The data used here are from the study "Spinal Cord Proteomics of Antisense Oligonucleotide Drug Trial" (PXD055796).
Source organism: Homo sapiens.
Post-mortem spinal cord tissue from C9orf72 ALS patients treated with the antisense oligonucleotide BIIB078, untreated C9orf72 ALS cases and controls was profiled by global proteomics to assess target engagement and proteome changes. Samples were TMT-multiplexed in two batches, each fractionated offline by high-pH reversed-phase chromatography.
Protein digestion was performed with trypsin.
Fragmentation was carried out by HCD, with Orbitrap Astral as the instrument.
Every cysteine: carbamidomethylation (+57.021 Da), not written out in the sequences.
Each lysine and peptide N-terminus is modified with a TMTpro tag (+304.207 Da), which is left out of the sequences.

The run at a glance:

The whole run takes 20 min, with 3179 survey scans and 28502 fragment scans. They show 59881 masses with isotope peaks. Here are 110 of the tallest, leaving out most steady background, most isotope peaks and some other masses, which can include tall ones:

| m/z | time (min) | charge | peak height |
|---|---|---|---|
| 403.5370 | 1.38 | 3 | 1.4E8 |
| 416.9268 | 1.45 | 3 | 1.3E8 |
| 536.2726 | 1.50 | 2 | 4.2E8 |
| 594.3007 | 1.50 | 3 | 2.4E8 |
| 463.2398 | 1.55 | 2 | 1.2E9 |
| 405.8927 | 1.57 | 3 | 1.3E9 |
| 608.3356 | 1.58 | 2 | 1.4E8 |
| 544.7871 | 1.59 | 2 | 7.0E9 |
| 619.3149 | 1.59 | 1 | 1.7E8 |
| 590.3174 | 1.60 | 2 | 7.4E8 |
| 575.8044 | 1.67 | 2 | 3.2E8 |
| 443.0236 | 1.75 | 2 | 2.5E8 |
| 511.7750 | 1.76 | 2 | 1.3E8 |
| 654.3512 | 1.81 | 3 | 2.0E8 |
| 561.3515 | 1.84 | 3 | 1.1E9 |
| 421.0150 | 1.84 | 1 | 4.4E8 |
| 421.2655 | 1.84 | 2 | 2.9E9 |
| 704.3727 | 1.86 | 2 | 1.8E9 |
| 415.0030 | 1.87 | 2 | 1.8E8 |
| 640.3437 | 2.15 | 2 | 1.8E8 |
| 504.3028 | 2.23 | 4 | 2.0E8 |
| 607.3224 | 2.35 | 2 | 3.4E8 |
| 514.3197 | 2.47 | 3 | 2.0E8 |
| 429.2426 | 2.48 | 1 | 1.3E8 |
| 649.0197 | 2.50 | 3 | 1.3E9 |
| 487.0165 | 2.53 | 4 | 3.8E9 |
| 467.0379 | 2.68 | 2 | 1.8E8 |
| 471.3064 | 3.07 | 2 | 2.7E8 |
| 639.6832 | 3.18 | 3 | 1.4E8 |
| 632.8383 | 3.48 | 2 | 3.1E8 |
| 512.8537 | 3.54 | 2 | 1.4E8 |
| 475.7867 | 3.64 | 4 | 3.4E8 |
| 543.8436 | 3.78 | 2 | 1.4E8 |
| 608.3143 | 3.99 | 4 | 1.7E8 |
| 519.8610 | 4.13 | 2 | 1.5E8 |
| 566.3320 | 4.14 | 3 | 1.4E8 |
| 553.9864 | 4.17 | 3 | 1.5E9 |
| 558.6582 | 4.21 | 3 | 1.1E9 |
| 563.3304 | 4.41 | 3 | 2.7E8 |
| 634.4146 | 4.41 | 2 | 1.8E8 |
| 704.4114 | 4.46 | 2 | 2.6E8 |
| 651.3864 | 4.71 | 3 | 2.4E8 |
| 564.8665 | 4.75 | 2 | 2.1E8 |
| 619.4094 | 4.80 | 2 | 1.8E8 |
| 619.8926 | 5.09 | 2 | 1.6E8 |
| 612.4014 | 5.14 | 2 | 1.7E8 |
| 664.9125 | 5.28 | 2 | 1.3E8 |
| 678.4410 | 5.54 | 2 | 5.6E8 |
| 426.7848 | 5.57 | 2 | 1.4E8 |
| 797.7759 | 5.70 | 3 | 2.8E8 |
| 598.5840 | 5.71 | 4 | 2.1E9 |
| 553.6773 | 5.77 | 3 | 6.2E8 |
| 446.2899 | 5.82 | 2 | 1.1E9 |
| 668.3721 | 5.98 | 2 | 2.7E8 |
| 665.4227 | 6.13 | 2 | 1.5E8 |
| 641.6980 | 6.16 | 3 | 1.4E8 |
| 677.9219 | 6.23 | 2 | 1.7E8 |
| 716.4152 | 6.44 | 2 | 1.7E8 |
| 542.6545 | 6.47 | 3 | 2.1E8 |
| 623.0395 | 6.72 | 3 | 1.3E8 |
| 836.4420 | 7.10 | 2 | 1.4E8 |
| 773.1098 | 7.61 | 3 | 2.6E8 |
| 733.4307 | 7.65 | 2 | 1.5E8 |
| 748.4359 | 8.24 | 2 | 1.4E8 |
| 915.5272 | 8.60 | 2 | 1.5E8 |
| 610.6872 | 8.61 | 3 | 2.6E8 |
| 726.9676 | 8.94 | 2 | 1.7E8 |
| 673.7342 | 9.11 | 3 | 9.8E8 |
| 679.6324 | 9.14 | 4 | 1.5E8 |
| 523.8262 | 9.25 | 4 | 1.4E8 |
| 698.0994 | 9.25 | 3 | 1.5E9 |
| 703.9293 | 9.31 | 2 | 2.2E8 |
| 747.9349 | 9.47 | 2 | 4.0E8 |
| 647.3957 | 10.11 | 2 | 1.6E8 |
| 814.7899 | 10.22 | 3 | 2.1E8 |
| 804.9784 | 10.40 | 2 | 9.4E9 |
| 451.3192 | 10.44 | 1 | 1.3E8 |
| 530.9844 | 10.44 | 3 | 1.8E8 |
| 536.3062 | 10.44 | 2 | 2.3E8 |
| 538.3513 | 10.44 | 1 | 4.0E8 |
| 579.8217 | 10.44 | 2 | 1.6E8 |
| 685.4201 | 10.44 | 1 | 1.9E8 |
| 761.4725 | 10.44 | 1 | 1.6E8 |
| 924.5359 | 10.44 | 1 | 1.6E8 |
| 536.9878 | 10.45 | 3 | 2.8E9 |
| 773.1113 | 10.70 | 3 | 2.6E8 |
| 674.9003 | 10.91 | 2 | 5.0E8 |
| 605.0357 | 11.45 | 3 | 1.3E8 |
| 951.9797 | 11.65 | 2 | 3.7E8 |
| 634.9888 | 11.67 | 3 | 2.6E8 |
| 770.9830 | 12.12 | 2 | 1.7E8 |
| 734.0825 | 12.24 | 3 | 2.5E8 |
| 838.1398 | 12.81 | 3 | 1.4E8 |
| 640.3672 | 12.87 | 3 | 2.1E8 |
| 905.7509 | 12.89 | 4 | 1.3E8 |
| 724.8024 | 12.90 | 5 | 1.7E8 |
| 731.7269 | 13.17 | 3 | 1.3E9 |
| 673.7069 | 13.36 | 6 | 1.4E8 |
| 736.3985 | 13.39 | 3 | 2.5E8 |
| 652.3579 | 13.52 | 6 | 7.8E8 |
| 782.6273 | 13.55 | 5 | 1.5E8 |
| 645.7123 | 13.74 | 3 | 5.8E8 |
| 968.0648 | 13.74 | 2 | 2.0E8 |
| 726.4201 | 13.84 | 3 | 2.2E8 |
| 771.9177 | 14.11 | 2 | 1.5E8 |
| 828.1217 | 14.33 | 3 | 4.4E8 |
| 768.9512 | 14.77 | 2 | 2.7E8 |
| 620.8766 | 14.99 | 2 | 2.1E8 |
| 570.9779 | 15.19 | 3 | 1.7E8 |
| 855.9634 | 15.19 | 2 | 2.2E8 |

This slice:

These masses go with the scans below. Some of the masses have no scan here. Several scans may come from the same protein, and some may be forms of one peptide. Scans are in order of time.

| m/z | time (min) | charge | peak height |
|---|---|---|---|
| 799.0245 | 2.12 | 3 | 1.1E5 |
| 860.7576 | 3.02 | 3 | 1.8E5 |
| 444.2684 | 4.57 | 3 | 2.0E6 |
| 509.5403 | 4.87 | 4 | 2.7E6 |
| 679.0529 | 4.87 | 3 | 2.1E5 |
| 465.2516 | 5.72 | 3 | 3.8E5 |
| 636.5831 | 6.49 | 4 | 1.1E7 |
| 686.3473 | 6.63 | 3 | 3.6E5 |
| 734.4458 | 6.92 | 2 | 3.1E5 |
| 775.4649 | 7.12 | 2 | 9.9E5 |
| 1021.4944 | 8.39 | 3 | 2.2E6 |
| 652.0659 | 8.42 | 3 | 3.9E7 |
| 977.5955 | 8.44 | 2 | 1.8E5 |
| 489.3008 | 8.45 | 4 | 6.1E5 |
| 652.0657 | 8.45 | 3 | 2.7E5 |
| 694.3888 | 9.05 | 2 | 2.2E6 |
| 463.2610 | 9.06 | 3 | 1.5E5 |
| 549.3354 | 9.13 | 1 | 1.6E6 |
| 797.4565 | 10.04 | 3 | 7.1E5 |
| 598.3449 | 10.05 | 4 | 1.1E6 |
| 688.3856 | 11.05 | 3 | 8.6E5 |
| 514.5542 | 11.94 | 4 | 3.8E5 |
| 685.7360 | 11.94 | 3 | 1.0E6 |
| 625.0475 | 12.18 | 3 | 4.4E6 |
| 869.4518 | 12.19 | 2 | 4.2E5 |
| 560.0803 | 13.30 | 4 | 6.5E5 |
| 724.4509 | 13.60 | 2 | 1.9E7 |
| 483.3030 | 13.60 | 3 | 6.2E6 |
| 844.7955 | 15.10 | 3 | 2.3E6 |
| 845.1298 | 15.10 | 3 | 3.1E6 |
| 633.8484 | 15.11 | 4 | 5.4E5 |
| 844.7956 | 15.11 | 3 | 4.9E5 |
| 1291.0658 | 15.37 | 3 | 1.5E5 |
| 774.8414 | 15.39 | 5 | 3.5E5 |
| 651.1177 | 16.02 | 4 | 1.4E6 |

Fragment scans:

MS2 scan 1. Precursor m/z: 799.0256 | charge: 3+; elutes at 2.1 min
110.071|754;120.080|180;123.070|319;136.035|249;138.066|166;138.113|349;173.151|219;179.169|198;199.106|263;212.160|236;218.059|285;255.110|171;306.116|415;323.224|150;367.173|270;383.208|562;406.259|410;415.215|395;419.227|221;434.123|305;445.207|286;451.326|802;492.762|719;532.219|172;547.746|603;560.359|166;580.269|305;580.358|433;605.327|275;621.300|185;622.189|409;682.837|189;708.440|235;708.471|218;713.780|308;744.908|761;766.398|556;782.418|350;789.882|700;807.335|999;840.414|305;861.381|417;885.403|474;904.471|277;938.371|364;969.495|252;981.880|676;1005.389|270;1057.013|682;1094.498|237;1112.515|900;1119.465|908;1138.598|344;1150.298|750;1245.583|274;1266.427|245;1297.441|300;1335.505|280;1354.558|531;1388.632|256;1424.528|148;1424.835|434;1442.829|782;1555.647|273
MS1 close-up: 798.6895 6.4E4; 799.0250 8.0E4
Marked peaks:
y1: 451.326
y2: 580.358
y4: 782.418
b2: 580.269
b6: 1094.498
b6(2+): 547.746
b9(2+): 713.780
y4-NH3(2+): 383.208
Match: CDRENDCGDWSDEK isolated at M+1
Confidence: 0.80
Competing matches: something else [0.20]

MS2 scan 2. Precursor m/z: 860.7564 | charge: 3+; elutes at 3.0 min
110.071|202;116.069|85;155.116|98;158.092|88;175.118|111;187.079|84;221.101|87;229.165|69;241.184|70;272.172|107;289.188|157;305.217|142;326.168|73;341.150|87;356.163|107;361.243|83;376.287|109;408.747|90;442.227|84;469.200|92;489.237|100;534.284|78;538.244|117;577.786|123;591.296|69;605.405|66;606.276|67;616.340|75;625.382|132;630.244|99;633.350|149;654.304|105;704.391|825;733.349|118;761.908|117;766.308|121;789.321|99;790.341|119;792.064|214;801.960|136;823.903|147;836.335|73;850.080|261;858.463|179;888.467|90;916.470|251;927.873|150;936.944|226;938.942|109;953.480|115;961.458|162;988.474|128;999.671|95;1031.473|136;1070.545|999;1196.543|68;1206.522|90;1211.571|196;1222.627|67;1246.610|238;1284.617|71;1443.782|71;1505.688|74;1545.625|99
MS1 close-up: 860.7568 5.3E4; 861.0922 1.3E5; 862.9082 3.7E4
Marked peaks:
y1: 175.118
y7: 858.463
y9: 1070.545
y16(2+): 938.942
y18(2+): 1031.473
b3: 633.350
b4: 704.391
b6: 916.470
y1-NH3: 158.092
y14-H2O(2+): 823.903
a1: 376.287
a6: 888.467
int. PDL: 326.168
int. LAQE: 442.227
int. PDQQ: 469.200
int. PDLAQE: 654.304
imm(H): 110.071
Match: VDNAPDQQNSHPDLAQEEIR
Confidence: 0.90

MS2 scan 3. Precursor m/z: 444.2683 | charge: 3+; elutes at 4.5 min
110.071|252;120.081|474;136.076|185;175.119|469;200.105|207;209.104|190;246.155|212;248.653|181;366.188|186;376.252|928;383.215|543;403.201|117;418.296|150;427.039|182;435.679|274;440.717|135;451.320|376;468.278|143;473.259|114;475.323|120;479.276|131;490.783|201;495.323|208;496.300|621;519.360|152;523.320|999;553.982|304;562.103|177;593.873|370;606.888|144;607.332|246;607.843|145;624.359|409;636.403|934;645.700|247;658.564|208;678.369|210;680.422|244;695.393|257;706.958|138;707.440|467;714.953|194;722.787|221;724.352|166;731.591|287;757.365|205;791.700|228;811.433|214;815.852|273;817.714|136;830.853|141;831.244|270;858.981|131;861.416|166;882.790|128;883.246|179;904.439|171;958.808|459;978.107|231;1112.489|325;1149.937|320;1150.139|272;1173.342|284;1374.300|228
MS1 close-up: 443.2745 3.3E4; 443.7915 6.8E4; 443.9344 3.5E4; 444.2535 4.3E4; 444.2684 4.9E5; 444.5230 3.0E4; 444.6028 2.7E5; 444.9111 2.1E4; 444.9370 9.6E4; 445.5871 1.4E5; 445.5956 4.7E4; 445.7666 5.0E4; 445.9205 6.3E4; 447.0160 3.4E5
Marked peaks:
y1: 175.119
y2: 246.155
y3: 383.215
y4: 496.300
y4(2+): 248.653
y5: 624.359
y6: 695.393
b1: 376.252
b2: 523.320
b3: 636.403
b4: 707.440
y3-NH3: 366.188
y4-NH3: 479.276
y5-NH3: 607.332
y6-NH3: 678.369
a2: 495.323
int. AQ: 200.105
int. HA: 209.104
imm(H): 110.071
imm(F): 120.081
Match: AFLAQIHAR
Confidence: 0.99

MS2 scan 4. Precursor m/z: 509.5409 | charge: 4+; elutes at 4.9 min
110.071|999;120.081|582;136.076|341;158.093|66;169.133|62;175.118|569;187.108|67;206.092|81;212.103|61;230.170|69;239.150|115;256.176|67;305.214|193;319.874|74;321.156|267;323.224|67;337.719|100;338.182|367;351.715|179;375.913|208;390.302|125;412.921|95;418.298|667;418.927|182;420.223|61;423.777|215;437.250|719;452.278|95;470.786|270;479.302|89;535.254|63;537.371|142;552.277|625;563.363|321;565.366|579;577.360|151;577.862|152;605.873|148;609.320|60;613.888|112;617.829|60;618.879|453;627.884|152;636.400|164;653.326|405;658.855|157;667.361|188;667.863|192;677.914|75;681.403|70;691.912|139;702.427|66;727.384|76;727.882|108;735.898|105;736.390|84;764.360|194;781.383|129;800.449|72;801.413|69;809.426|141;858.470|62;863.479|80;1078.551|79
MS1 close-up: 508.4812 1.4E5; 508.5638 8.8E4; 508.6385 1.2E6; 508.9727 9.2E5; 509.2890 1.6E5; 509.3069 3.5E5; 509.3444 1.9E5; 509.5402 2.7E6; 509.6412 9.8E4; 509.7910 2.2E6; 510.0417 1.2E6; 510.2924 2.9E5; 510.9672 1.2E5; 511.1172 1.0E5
Marked peaks:
y1: 175.118
y2: 338.182
y3: 437.250
y4: 552.277
y5: 653.326
y6: 781.383
y9: 1078.551
y10(2+): 617.829
y11(2+): 667.361
y12(2+): 735.898
y13(2+): 809.426
b1: 418.298
b2: 565.366
b3: 702.427
b3(2+): 351.715
b5(2+): 479.302
b5(3+): 319.874
b7(2+): 577.360
b8(2+): 627.884
b8(3+): 418.927
b9(2+): 691.912
y1-NH3: 158.093
y2-NH3: 321.156
y3-NH3: 420.223
y4-NH3: 535.254
y6-NH3: 764.360
y10-NH3(2+): 609.320
y11-NH3(2+): 658.855
y12-NH3(2+): 727.384
b5-NH3(2+): 470.786
b8-H2O(2+): 618.879
a1: 390.302
a2: 537.371
int. VR: 256.176
imm(H): 110.071
imm(F): 120.081
imm(Y): 136.076
intact tag: 305.214
b7(2+) M+1: 577.862
y11(2+) M+1: 667.863
y12-NH3(2+) M+1: 727.882
Match: LFHVRPVTQTDVYR
Confidence: 0.99

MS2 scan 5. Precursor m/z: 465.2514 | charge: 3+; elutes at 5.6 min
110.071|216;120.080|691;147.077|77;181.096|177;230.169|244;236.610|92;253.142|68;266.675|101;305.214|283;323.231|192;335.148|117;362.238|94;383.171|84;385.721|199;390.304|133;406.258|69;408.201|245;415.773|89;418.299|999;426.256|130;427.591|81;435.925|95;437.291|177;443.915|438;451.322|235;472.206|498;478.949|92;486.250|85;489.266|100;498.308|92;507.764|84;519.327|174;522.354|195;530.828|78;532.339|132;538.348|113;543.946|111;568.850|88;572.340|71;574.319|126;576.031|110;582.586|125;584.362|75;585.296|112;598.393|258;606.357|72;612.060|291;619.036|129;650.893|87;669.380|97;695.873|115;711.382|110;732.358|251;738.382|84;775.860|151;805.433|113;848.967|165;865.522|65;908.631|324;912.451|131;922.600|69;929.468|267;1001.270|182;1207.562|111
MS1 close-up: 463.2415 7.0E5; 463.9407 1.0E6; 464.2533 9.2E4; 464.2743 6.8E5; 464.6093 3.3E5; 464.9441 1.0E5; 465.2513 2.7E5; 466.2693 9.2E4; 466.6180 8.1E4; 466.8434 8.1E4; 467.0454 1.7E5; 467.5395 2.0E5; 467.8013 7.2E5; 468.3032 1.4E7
Marked peaks:
y2: 335.148
y3: 472.206
y3(2+): 236.610
y4: 585.296
y5: 732.358
b1: 418.299
y7-CH4SO: 912.451
a1: 390.304
precursor-CH4SO(3+): 443.915
imm(H): 110.071
imm(F): 120.080
intact tag: 305.214
Match: LPM[+15.9949]FLHCR
Confidence: 0.99

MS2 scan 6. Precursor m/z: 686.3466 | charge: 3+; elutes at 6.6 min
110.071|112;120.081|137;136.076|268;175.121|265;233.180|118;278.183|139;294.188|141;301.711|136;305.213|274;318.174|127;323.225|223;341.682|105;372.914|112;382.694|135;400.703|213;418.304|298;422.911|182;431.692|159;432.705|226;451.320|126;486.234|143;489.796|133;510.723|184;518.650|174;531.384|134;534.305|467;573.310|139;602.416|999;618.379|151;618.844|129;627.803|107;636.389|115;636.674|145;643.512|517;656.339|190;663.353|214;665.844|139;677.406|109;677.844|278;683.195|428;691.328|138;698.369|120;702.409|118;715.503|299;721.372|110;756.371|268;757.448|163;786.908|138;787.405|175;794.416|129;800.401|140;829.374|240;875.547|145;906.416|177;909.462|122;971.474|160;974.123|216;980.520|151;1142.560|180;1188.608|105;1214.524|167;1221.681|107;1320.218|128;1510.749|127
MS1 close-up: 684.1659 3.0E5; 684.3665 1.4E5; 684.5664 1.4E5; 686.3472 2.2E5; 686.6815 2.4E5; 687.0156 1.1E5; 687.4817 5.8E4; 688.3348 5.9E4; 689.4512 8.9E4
Marked peaks:
y1: 175.121
y6(2+): 432.705
b1: 418.304
b2: 531.384
b3: 602.416
b4: 715.503
b5: 875.547
b9(2+): 665.844
b11(2+): 786.908
y4-CH4SO: 534.305
y6-CH4SO: 800.401
y6-CH4SO(2+): 400.703
y8-CH4SO: 971.474
b10-H2O(2+): 721.372
imm(H): 110.071
imm(Y): 136.076
intact tag: 305.213
b11(2+) M+1: 787.405
Match: ILALCM[+15.9949]GNHELYM[+15.9949]R
Confidence: 0.99

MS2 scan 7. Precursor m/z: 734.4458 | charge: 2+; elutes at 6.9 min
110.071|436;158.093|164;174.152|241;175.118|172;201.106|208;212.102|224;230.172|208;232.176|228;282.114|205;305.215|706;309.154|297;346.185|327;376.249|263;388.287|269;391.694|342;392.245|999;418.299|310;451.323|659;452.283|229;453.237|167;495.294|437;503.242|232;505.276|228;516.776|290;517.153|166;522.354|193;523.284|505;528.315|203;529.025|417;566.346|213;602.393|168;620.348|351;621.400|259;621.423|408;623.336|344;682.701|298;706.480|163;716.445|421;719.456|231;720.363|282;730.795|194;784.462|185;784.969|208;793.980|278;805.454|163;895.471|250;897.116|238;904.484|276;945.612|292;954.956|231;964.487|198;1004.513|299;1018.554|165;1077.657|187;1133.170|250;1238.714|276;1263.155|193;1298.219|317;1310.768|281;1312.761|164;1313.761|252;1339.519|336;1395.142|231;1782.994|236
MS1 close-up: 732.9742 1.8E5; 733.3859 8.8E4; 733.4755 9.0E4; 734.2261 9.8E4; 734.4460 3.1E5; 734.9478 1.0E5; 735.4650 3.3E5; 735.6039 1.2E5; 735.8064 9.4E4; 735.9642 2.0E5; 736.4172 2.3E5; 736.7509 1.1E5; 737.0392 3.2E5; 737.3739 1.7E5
Marked peaks:
y1: 451.323
y3: 621.423
y6: 945.612
b1: 392.245
b2: 523.284
b3: 620.348
b6: 904.484
b2-H2O: 505.276
a2: 495.294
intact tag: 305.215
Match: SMPLNGLK
Confidence: 0.98

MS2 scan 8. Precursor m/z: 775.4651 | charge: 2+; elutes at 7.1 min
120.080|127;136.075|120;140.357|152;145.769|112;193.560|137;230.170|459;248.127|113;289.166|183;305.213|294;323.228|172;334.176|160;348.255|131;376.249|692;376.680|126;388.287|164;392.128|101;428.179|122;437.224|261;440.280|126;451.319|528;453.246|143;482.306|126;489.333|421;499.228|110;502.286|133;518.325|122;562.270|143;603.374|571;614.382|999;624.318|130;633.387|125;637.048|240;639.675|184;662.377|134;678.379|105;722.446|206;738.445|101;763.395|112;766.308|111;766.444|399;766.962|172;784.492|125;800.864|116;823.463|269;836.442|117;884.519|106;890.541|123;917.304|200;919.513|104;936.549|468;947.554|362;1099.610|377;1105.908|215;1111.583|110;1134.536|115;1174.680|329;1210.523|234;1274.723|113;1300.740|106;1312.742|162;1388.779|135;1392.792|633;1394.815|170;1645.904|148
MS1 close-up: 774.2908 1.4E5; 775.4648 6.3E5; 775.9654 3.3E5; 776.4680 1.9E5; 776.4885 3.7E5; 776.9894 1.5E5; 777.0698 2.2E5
Marked peaks:
y1: 451.319
y2: 614.382
y4: 784.492
y5: 947.554
y7: 1174.680
b1: 376.249
b2: 489.333
b3: 603.374
b4: 766.444
b5: 823.463
b6: 936.549
b7: 1099.610
b6-NH3: 919.513
a1: 348.255
a4: 738.445
precursor-NH3(2+): 766.962
int. YGI: 334.176
imm(Y): 136.075
intact tag: 305.213
Match: ALNYGIYK
Confidence: 0.99

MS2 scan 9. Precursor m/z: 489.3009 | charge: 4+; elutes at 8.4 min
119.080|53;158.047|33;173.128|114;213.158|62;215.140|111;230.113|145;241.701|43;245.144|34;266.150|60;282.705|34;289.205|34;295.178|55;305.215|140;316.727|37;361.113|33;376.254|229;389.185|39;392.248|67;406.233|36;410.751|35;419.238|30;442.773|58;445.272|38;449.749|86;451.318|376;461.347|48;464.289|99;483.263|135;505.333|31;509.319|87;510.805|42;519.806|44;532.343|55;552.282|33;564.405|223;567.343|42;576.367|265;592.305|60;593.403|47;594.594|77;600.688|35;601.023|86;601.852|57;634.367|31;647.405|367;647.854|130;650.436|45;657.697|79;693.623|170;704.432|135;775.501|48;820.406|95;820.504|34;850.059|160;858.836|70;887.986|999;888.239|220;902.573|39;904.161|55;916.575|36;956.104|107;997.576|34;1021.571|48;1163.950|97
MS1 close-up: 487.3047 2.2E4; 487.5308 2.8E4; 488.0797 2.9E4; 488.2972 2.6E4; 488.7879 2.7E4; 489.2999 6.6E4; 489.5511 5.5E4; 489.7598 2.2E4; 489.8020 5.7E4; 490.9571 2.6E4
Marked peaks:
y1: 451.318
y2: 564.405
y2(2+): 282.705
y7(2+): 519.806
b3: 576.367
b4: 704.432
b6: 916.575
y7-NH3: 1021.571
y7-H2O(2+): 510.805
y8-H2O(2+): 567.343
b2-H2O: 445.272
intact tag: 305.215
Match: GTIQVITQGTSLK
Confidence: 0.90

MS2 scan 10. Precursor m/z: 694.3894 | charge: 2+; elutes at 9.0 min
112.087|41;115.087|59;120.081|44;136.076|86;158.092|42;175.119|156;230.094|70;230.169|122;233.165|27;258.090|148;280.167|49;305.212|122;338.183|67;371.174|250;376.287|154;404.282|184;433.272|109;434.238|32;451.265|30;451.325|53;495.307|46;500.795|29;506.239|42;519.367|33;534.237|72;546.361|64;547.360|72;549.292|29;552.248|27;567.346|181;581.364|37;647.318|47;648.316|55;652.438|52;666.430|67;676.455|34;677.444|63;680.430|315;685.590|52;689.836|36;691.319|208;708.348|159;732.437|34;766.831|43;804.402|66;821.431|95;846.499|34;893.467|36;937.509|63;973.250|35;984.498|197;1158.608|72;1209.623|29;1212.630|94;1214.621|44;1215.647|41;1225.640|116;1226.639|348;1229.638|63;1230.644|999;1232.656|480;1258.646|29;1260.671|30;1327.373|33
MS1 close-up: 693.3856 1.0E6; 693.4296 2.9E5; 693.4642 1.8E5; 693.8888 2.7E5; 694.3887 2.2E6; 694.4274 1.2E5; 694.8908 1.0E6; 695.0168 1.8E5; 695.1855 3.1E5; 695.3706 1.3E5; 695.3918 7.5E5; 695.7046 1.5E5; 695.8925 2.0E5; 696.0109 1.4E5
Marked peaks:
y1: 175.119
y2: 338.183
y3: 451.265
y5: 708.348
y6: 821.431
y7: 984.498
b1: 404.282
b2: 567.346
b3: 680.430
b5: 937.509
y1-NH3: 158.092
y3-NH3: 434.238
y5-NH3: 691.319
y6-NH3: 804.402
a1: 376.287
a3: 652.438
int. LPC: 371.174
int. YLPC: 534.237
imm(R-NH3): 112.087
imm(Y): 136.076
intact tag: 305.212
Match: VYLPCIYR
Confidence: 0.99

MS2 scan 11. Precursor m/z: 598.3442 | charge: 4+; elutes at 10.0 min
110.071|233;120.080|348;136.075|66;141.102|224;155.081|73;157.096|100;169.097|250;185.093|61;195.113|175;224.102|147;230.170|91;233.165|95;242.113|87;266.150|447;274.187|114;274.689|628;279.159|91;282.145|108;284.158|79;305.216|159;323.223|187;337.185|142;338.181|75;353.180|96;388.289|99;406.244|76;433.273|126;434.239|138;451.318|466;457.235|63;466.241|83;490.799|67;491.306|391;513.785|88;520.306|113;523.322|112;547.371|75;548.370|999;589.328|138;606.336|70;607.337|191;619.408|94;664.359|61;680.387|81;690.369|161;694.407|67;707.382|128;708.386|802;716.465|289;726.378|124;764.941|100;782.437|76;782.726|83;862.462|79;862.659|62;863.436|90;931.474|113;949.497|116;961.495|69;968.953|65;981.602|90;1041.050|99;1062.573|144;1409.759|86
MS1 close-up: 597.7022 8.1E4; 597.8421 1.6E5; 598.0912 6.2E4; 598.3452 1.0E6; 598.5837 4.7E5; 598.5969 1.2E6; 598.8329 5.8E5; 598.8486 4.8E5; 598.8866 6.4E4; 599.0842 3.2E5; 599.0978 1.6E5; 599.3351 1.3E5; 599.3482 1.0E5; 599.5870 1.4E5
Marked peaks:
y1: 451.318
y2: 548.370
y2(2+): 274.689
y3: 619.408
y4: 716.465
y7: 981.602
y7(2+): 491.306
b1: 433.273
b2: 520.306
b3: 607.337
b4: 708.386
b6: 862.462
b7: 949.497
b8: 1062.573
b11: 1409.759
b3-H2O: 589.328
b4-H2O: 690.369
b7-H2O: 931.474
a4: 680.387
int. PA-CO: 141.102
int. PG: 155.081
int. SP-CO: 157.096
int. PA: 169.097
int. SP: 185.093
int. PP: 195.113
int. PGS-H2O: 224.102
int. PGS: 242.113
int. PPA: 266.150
int. SPP: 282.145
int. PAPA: 337.185
int. SPPA: 353.180
int. PPAPA: 434.239
imm(F): 120.080
intact tag: 305.216
Match: QSSTPGSLFLSPPAPAPK
Confidence: 0.99

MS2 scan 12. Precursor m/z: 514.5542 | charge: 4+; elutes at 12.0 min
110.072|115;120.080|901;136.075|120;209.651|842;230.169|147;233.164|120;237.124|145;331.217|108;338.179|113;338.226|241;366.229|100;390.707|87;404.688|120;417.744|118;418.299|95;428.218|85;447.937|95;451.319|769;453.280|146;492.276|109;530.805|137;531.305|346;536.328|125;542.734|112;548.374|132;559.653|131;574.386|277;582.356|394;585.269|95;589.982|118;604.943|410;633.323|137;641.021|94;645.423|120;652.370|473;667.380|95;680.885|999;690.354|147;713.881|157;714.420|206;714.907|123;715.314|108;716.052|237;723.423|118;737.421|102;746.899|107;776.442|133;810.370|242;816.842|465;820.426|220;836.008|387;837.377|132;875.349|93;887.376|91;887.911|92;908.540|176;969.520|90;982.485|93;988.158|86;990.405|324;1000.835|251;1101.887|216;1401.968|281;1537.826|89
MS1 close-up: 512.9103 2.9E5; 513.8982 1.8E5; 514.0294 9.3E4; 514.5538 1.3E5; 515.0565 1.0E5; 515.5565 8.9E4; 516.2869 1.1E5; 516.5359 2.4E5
Marked peaks:
y1: 451.319
y2: 582.356
b4(2+): 417.744
b6(2+): 531.305
b8(2+): 652.370
b9(2+): 680.885
b10(2+): 737.421
Match: RELMVQLEGLMK
Confidence: 0.99

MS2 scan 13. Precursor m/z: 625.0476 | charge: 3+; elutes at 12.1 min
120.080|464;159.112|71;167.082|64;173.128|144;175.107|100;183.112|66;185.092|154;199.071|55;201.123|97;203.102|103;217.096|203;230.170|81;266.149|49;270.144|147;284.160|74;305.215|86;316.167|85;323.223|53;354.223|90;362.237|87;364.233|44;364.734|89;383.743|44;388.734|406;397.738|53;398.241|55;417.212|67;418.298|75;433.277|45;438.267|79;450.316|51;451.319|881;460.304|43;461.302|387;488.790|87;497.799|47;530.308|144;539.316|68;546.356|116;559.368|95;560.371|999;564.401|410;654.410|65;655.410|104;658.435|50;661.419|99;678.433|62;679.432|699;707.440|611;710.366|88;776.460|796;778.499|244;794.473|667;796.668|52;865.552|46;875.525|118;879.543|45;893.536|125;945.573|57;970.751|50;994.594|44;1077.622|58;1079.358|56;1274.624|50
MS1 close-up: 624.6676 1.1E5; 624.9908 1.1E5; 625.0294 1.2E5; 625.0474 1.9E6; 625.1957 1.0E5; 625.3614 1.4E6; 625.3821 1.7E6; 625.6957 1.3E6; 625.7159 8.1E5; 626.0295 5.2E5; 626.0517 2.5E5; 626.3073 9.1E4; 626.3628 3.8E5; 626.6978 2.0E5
Marked peaks:
y1: 451.319
y2: 564.401
y3: 679.432
y4: 778.499
y5: 879.543
b1: 362.237
b2: 461.302
b3: 560.371
b4: 707.440
b5: 794.473
b6: 893.536
b7: 994.594
y3-H2O: 661.419
b5-H2O: 776.460
b6-H2O: 875.525
b8-H2O: 1077.622
int. VT-CO: 173.128
int. TT-CO: 175.107
int. VT-H2O: 183.112
int. TT-H2O: 185.092
int. VT: 201.123
int. TT: 203.102
imm(F): 120.080
intact tag: 305.215
Match: GVVFSVTTVDLK
Confidence: 0.99

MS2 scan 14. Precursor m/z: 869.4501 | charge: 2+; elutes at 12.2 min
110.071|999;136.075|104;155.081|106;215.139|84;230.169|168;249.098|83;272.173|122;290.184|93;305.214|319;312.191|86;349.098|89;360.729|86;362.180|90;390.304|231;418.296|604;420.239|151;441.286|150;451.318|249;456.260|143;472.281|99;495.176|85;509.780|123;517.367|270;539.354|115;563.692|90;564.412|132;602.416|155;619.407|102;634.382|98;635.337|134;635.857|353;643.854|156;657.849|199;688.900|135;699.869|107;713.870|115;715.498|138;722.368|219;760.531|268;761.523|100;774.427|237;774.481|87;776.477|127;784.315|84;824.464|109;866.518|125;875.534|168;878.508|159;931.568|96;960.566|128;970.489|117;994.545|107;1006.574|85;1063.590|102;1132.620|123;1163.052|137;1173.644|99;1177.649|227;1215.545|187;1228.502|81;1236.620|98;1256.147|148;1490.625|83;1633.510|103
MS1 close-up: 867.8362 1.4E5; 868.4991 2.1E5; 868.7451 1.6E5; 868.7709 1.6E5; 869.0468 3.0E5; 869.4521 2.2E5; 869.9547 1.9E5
Against scan 6, this peptide measures about 319.13 Da lighter. Recurring here: that scan's b1, b3, b4 and b5.
Marked peaks:
b1: 418.296
b3: 602.416
b4: 715.498
b5: 875.534
b6: 1006.574
b7: 1063.590
b9(2+): 657.849
b10(2+): 722.368
a1: 390.304
int. CMG: 349.098
imm(H): 110.071
imm(Y): 136.075
intact tag: 305.214
Match: ILALCMGNHELY
Confidence: 0.99

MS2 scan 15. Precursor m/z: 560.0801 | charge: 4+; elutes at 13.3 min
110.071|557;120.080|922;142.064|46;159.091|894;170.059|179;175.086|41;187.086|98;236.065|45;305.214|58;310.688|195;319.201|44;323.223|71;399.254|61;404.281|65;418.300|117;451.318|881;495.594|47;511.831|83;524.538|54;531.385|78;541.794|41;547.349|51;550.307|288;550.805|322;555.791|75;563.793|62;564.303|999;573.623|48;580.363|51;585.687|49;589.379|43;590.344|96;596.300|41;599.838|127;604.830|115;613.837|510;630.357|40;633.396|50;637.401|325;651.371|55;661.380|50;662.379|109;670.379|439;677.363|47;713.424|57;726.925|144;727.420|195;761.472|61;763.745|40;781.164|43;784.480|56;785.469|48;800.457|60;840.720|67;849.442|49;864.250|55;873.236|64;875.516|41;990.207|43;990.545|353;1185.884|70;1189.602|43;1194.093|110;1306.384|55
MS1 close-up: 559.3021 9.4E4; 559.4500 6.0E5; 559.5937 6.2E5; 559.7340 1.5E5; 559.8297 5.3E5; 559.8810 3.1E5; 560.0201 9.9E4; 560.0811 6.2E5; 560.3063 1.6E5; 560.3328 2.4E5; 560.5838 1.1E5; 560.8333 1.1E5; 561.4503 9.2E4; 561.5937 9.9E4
Marked peaks:
y1: 451.318
y2: 637.401
y2(2+): 319.201
y3: 784.480
b1: 418.300
b2: 531.385
b4: 761.472
b5: 875.516
b6: 990.545
b7(2+): 564.303
b8(2+): 613.837
b9(2+): 670.379
b10(2+): 726.925
b11(2+): 800.457
y2-NH3(2+): 310.688
b7-NH3(2+): 555.791
b8-H2O(2+): 604.830
b9-H2O(2+): 661.380
imm(H): 110.071
imm(F): 120.080
imm(W): 159.091
intact tag: 305.214
b10(2+) M+1: 727.420
Match: IITENDHVLLFWK isolated at M+1
Confidence: 0.99

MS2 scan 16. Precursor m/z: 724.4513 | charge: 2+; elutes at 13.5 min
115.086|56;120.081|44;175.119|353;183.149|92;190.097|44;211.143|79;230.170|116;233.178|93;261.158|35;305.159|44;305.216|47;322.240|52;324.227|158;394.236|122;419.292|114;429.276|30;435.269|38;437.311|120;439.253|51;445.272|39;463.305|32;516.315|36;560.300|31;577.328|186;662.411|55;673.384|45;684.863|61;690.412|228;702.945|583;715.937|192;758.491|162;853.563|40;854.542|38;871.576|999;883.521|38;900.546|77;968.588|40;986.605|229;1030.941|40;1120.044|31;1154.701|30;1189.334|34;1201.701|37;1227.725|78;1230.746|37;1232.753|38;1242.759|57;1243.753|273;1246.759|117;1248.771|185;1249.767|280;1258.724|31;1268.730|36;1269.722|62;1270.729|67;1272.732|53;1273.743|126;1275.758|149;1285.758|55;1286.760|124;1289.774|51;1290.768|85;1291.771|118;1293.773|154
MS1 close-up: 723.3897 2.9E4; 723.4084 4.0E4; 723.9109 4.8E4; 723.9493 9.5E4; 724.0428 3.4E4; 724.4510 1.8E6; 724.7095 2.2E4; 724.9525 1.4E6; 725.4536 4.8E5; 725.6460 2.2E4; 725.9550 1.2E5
Marked peaks:
y1: 175.119
y3: 435.269
y6: 758.491
y7: 871.576
y8: 986.605
b2: 577.328
b3: 690.412
b4(2+): 394.236
b5: 900.546
y2-NH3: 305.159
y7-NH3: 854.542
y8-H2O: 968.588
b2-NH3: 560.300
b3-NH3: 673.384
b5-NH3: 883.521
a3: 662.411
precursor-NH3(2+): 715.937
int. LP-CO: 183.149
int. LP: 211.143
int. LF: 261.158
int. LPL: 324.227
int. LPLL: 437.311
int. DLPL: 439.253
imm(F): 120.081
intact tag: 305.216
Match: R[+0.9840]DLPLLLFR
Confidence: 0.90

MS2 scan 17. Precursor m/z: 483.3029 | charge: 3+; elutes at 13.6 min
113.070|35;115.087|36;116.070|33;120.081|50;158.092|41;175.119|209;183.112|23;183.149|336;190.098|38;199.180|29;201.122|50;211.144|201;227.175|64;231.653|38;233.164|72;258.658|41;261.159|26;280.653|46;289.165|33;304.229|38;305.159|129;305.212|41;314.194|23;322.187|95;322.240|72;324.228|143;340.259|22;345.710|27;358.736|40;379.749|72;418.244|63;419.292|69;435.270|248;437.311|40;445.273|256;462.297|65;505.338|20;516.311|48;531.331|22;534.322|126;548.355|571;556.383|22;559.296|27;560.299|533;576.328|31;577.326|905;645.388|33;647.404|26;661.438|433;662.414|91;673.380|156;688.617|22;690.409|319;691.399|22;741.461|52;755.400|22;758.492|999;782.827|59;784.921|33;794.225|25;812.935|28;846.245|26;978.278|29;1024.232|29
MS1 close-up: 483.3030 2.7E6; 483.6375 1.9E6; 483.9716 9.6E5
Same neutral mass as scan 16, in a different charge state and at about the same time. Shared peaks include scan 16's b2, b3, y1, y3 and y6.
Marked peaks:
y1: 175.119
y2: 322.187
y3: 435.270
y4: 548.355
y5: 661.438
y6: 758.492
y6(2+): 379.749
b1: 462.297
b1(2+): 231.653
b2: 577.326
b2(2+): 289.165
b3: 690.409
b3(2+): 345.710
y1-NH3: 158.092
y2-NH3: 305.159
y3-NH3: 418.244
y4-NH3: 531.331
y6-NH3: 741.461
b2-NH3: 560.299
b2-NH3(2+): 280.653
b3-NH3: 673.380
a3: 662.414
int. LP-CO: 183.149
int. LL-CO: 199.180
int. LP: 211.144
int. LL: 227.175
int. LF-CO: 233.164
int. LF: 261.159
int. LPL: 324.228
int. LLL: 340.259
int. LPLL: 437.311
imm(F): 120.081
intact tag: 305.212
Match: R[+0.9840]DLPLLLFR
Confidence: 0.90

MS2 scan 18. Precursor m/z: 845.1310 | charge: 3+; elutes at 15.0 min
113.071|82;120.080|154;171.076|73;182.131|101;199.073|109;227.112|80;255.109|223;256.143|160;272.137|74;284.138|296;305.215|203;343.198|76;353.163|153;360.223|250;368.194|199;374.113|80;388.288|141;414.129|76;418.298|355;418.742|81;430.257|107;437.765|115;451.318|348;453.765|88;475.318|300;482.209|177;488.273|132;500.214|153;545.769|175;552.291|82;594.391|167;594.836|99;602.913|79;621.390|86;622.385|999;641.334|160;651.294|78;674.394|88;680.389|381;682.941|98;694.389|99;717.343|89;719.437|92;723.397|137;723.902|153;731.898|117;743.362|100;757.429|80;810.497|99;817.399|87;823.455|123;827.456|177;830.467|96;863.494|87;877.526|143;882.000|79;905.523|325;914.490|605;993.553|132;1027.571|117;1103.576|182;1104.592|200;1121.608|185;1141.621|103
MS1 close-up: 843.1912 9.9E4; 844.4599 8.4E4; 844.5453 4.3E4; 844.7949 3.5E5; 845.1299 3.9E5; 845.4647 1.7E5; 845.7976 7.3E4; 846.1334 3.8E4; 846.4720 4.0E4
Marked peaks:
y1: 451.318
y3: 680.389
y4: 827.456
y5: 914.490
y6: 1027.571
b1: 418.298
b2: 475.318
b3: 622.385
b4: 719.437
b5: 905.523
b7: 1121.608
y8-NH3(2+): 641.334
b7-H2O: 1103.576
a3: 594.391
a5: 877.526
int. PW-CO: 256.143
int. RN[+0.9840]: 272.137
int. PW: 284.138
int. PWSE: 500.214
imm(F): 120.080
intact tag: 305.215
Match: IGFPWSEIRN[+0.9840]ISFNDK isolated at M+1
Confidence: 0.80
Competing matches: IGFPWSEIRNISFNDK isolated at M+2 [0.10]

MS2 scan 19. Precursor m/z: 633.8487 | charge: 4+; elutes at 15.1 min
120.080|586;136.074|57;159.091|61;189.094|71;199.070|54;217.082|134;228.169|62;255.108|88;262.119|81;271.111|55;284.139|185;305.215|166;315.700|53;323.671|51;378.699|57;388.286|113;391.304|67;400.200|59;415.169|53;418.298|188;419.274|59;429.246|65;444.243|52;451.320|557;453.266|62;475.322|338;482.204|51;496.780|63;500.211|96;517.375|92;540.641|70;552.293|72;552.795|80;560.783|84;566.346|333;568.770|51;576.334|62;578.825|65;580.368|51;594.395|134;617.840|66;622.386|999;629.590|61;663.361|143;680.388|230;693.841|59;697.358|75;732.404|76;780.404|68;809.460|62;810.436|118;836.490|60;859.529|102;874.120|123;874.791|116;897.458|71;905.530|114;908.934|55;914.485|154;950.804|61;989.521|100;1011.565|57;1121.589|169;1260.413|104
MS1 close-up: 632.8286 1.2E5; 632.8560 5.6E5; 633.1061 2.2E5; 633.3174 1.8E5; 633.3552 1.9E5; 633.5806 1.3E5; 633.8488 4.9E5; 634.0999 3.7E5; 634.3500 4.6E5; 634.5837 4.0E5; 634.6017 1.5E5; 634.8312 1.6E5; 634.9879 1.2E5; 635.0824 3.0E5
Marked peaks:
y1: 451.320
y2: 566.346
y3: 680.388
y5: 914.485
b1: 418.298
b2: 475.322
b3: 622.386
b5: 905.530
b7: 1121.589
y3-NH3: 663.361
y4-NH3: 810.436
y5-NH3: 897.458
a3: 594.395
precursor-NH3(4+): 629.590
int. SE-H2O: 199.070
int. SE: 217.082
int. FN: 262.119
int. PW: 284.139
int. PWSE: 500.211
imm(F): 120.080
imm(W): 159.091
intact tag: 305.215
Match: IGFPWSEIRN[+0.9840]ISFNDK
Confidence: 0.85
Competing matches: something else [0.15]

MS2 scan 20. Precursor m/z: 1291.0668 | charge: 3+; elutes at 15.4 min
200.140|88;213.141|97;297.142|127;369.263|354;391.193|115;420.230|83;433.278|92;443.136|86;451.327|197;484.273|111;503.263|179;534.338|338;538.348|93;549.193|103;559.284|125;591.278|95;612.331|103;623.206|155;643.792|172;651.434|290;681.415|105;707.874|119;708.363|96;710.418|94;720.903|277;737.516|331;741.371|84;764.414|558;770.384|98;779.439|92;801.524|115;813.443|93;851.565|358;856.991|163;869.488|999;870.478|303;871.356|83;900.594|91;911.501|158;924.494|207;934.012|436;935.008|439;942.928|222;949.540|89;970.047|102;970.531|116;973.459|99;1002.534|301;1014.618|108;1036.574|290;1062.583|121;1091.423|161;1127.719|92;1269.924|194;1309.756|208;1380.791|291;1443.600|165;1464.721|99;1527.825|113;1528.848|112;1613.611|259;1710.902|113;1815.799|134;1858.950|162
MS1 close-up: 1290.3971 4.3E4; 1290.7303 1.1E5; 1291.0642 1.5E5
Marked peaks:
y1: 451.327
y2: 538.348
y3: 651.434
y5: 851.565
y10: 1380.791
b1: 737.516
b1(2+): 369.263
b6: 1309.756
b7(2+): 720.903
b8: 1527.825
b8(2+): 764.414
b10(2+): 869.488
b11(2+): 934.012
int. PVLSS: 484.273
int. PVLSSQ: 612.331
Match: KLTDENMSPLEALEPVLSSQNILSISK isolated at M+2
Confidence: 0.90

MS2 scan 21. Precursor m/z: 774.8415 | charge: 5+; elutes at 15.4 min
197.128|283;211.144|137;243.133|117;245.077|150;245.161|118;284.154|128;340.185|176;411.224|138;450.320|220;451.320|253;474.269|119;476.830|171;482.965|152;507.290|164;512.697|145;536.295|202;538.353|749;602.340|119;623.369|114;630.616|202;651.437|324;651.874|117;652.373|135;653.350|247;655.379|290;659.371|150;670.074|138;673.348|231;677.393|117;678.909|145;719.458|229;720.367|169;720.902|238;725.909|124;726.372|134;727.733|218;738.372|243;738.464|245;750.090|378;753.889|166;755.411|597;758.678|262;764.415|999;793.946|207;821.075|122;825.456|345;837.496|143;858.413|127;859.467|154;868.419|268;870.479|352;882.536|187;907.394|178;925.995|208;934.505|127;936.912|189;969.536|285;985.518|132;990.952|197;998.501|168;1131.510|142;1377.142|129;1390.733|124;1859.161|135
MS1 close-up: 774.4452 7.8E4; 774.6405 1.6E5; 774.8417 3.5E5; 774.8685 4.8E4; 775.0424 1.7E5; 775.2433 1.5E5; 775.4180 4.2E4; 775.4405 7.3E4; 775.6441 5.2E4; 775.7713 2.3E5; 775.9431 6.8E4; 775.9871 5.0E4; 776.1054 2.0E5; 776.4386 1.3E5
Marked peaks:
y1: 451.320
y2: 538.353
y3: 651.437
y4: 738.464
b6(2+): 655.379
b7(2+): 720.902
b8(2+): 764.415
b12(2+): 969.536
b8-H2O(2+): 755.411
int. PLE: 340.185
int. PLEA: 411.224
int. PLEALE: 653.350
Match: KLTDENMSPLEALEPVLSSQNILSISK isolated at M+1
Confidence: 0.90

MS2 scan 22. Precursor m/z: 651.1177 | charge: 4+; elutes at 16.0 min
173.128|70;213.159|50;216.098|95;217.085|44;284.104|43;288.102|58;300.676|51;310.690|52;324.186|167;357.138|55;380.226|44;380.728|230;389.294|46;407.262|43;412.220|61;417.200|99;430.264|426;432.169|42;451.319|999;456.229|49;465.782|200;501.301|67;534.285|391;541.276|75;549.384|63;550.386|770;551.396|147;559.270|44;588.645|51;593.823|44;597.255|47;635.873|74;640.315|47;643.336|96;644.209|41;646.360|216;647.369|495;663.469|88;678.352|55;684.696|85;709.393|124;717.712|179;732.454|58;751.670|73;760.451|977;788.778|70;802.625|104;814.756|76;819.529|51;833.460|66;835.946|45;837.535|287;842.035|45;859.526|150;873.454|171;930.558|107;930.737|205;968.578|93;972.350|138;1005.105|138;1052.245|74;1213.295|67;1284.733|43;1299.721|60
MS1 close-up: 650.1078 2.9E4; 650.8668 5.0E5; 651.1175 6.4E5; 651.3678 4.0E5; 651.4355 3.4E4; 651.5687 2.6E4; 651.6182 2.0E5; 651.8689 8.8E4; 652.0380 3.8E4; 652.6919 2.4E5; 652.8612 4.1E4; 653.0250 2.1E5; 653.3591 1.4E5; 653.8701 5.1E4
Marked peaks:
y1: 451.319
y2: 550.386
y3: 663.469
y5: 837.535
y6: 968.578
y9: 1284.733
y13(2+): 835.946
b2: 534.285
b3: 647.369
b4: 760.451
b5: 859.526
b6: 930.558
y5-H2O: 819.529
b10-NH3: 1299.721
a4: 732.454
precursor-H2O(4+): 646.360
int. LV: 213.159
int. TN: 216.098
int. DSIT: 417.200
Match: NDLLVAADSITNTMSSLVK isolated at M+1
Confidence: 0.99

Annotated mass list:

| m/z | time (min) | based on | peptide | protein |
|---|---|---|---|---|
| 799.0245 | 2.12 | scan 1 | CDRENDCGDWSDEK isolated at M+1 (uncertain) | SORL1, if the peptide is right |
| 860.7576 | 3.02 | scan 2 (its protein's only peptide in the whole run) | VDNAPDQQNSHPDLAQEEIR | CNTNAP2 (rests on one peptide) |
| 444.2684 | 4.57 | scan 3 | AFLAQIHAR | DTNA |
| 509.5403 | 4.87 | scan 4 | LFHVRPVTQTDVYR | ROCK2 |
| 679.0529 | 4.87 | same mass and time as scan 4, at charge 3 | LFHVRPVTQTDVYR | ROCK2 |
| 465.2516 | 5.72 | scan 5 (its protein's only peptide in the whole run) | LPM[+15.9949]FLHCR | TATDN1 (rests on one peptide) |
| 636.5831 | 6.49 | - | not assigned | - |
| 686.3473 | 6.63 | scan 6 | ILALCM[+15.9949]GNHELYM[+15.9949]R | MSN (or a close relative) |
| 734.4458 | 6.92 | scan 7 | SMPLNGLK | CLIC4 |
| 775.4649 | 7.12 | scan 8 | ALNYGIYK | HSPH1 |
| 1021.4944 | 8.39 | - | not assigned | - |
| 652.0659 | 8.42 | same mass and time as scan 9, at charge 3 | GTIQVITQGTSLK | PHGDH |
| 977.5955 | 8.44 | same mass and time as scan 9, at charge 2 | GTIQVITQGTSLK | PHGDH |
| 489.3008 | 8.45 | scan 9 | GTIQVITQGTSLK | PHGDH |
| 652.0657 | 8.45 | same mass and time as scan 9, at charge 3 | GTIQVITQGTSLK | PHGDH |
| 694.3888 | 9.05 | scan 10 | VYLPCIYR | SELENBP1 |
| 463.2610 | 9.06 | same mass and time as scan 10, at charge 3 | VYLPCIYR | SELENBP1 |
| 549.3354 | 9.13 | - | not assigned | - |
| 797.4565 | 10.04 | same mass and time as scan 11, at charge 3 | QSSTPGSLFLSPPAPAPK | WNK1 |
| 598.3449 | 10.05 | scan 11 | QSSTPGSLFLSPPAPAPK | WNK1 |
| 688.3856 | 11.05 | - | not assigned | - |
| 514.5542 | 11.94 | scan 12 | RELMVQLEGLMK | DTNA |
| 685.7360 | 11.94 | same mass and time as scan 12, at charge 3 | RELMVQLEGLMK | DTNA |
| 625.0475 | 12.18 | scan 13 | GVVFSVTTVDLK | CLIC4 |
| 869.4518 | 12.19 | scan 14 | ILALCMGNHELY | MSN (or a close relative) |
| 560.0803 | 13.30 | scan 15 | IITENDHVLLFWK isolated at M+1 | SORL1 |
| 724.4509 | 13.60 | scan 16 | R[+0.9840]DLPLLLFR | PHGDH |
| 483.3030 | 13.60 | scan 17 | R[+0.9840]DLPLLLFR | PHGDH |
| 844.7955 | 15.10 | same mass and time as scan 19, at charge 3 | IGFPWSEIRN[+0.9840]ISFNDK | MSN (or a close relative) |
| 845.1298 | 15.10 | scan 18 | IGFPWSEIRN[+0.9840]ISFNDK isolated at M+1 (uncertain) | MSN (or a close relative) |
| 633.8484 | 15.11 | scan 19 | IGFPWSEIRN[+0.9840]ISFNDK | MSN (or a close relative) |
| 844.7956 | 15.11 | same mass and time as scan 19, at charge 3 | IGFPWSEIRN[+0.9840]ISFNDK | MSN (or a close relative) |
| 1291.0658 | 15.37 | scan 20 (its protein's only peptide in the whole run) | KLTDENMSPLEALEPVLSSQNILSISK isolated at M+2 | NBAS (rests on one peptide) |
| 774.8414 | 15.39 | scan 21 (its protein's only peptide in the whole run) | KLTDENMSPLEALEPVLSSQNILSISK isolated at M+1 | NBAS (rests on one peptide) |
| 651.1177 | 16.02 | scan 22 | NDLLVAADSITNTMSSLVK isolated at M+1 | DTNA (or a close relative) |

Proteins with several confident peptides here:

- Scans 3, 12 and 22: 3 peptides of Dystrobrevin alpha (DTNA, Q9Y4J8). These scans cover residues 540-551, 615-633 and 668-676 of its 743 residues. 1 of the peptides could also come from a close relative.
- Scans 6, 14, 18 and 19: 3 peptides of Moesin (MSN, P26038). These scans cover residues 238-253 and 280-293 of its 577 residues. Each could also come from a close relative.
- Scans 7 and 13: 2 peptides of Chloride intracellular channel protein 4 (CLIC4, Q9Y696). These scans cover residues 4-11 and 49-60 of its 253 residues.
- Scans 9, 16 and 17: 2 peptides of D-3-phosphoglycerate dehydrogenase (PHGDH, O43175). These scans cover residues 352-364 and 461-469 of its 533 residues.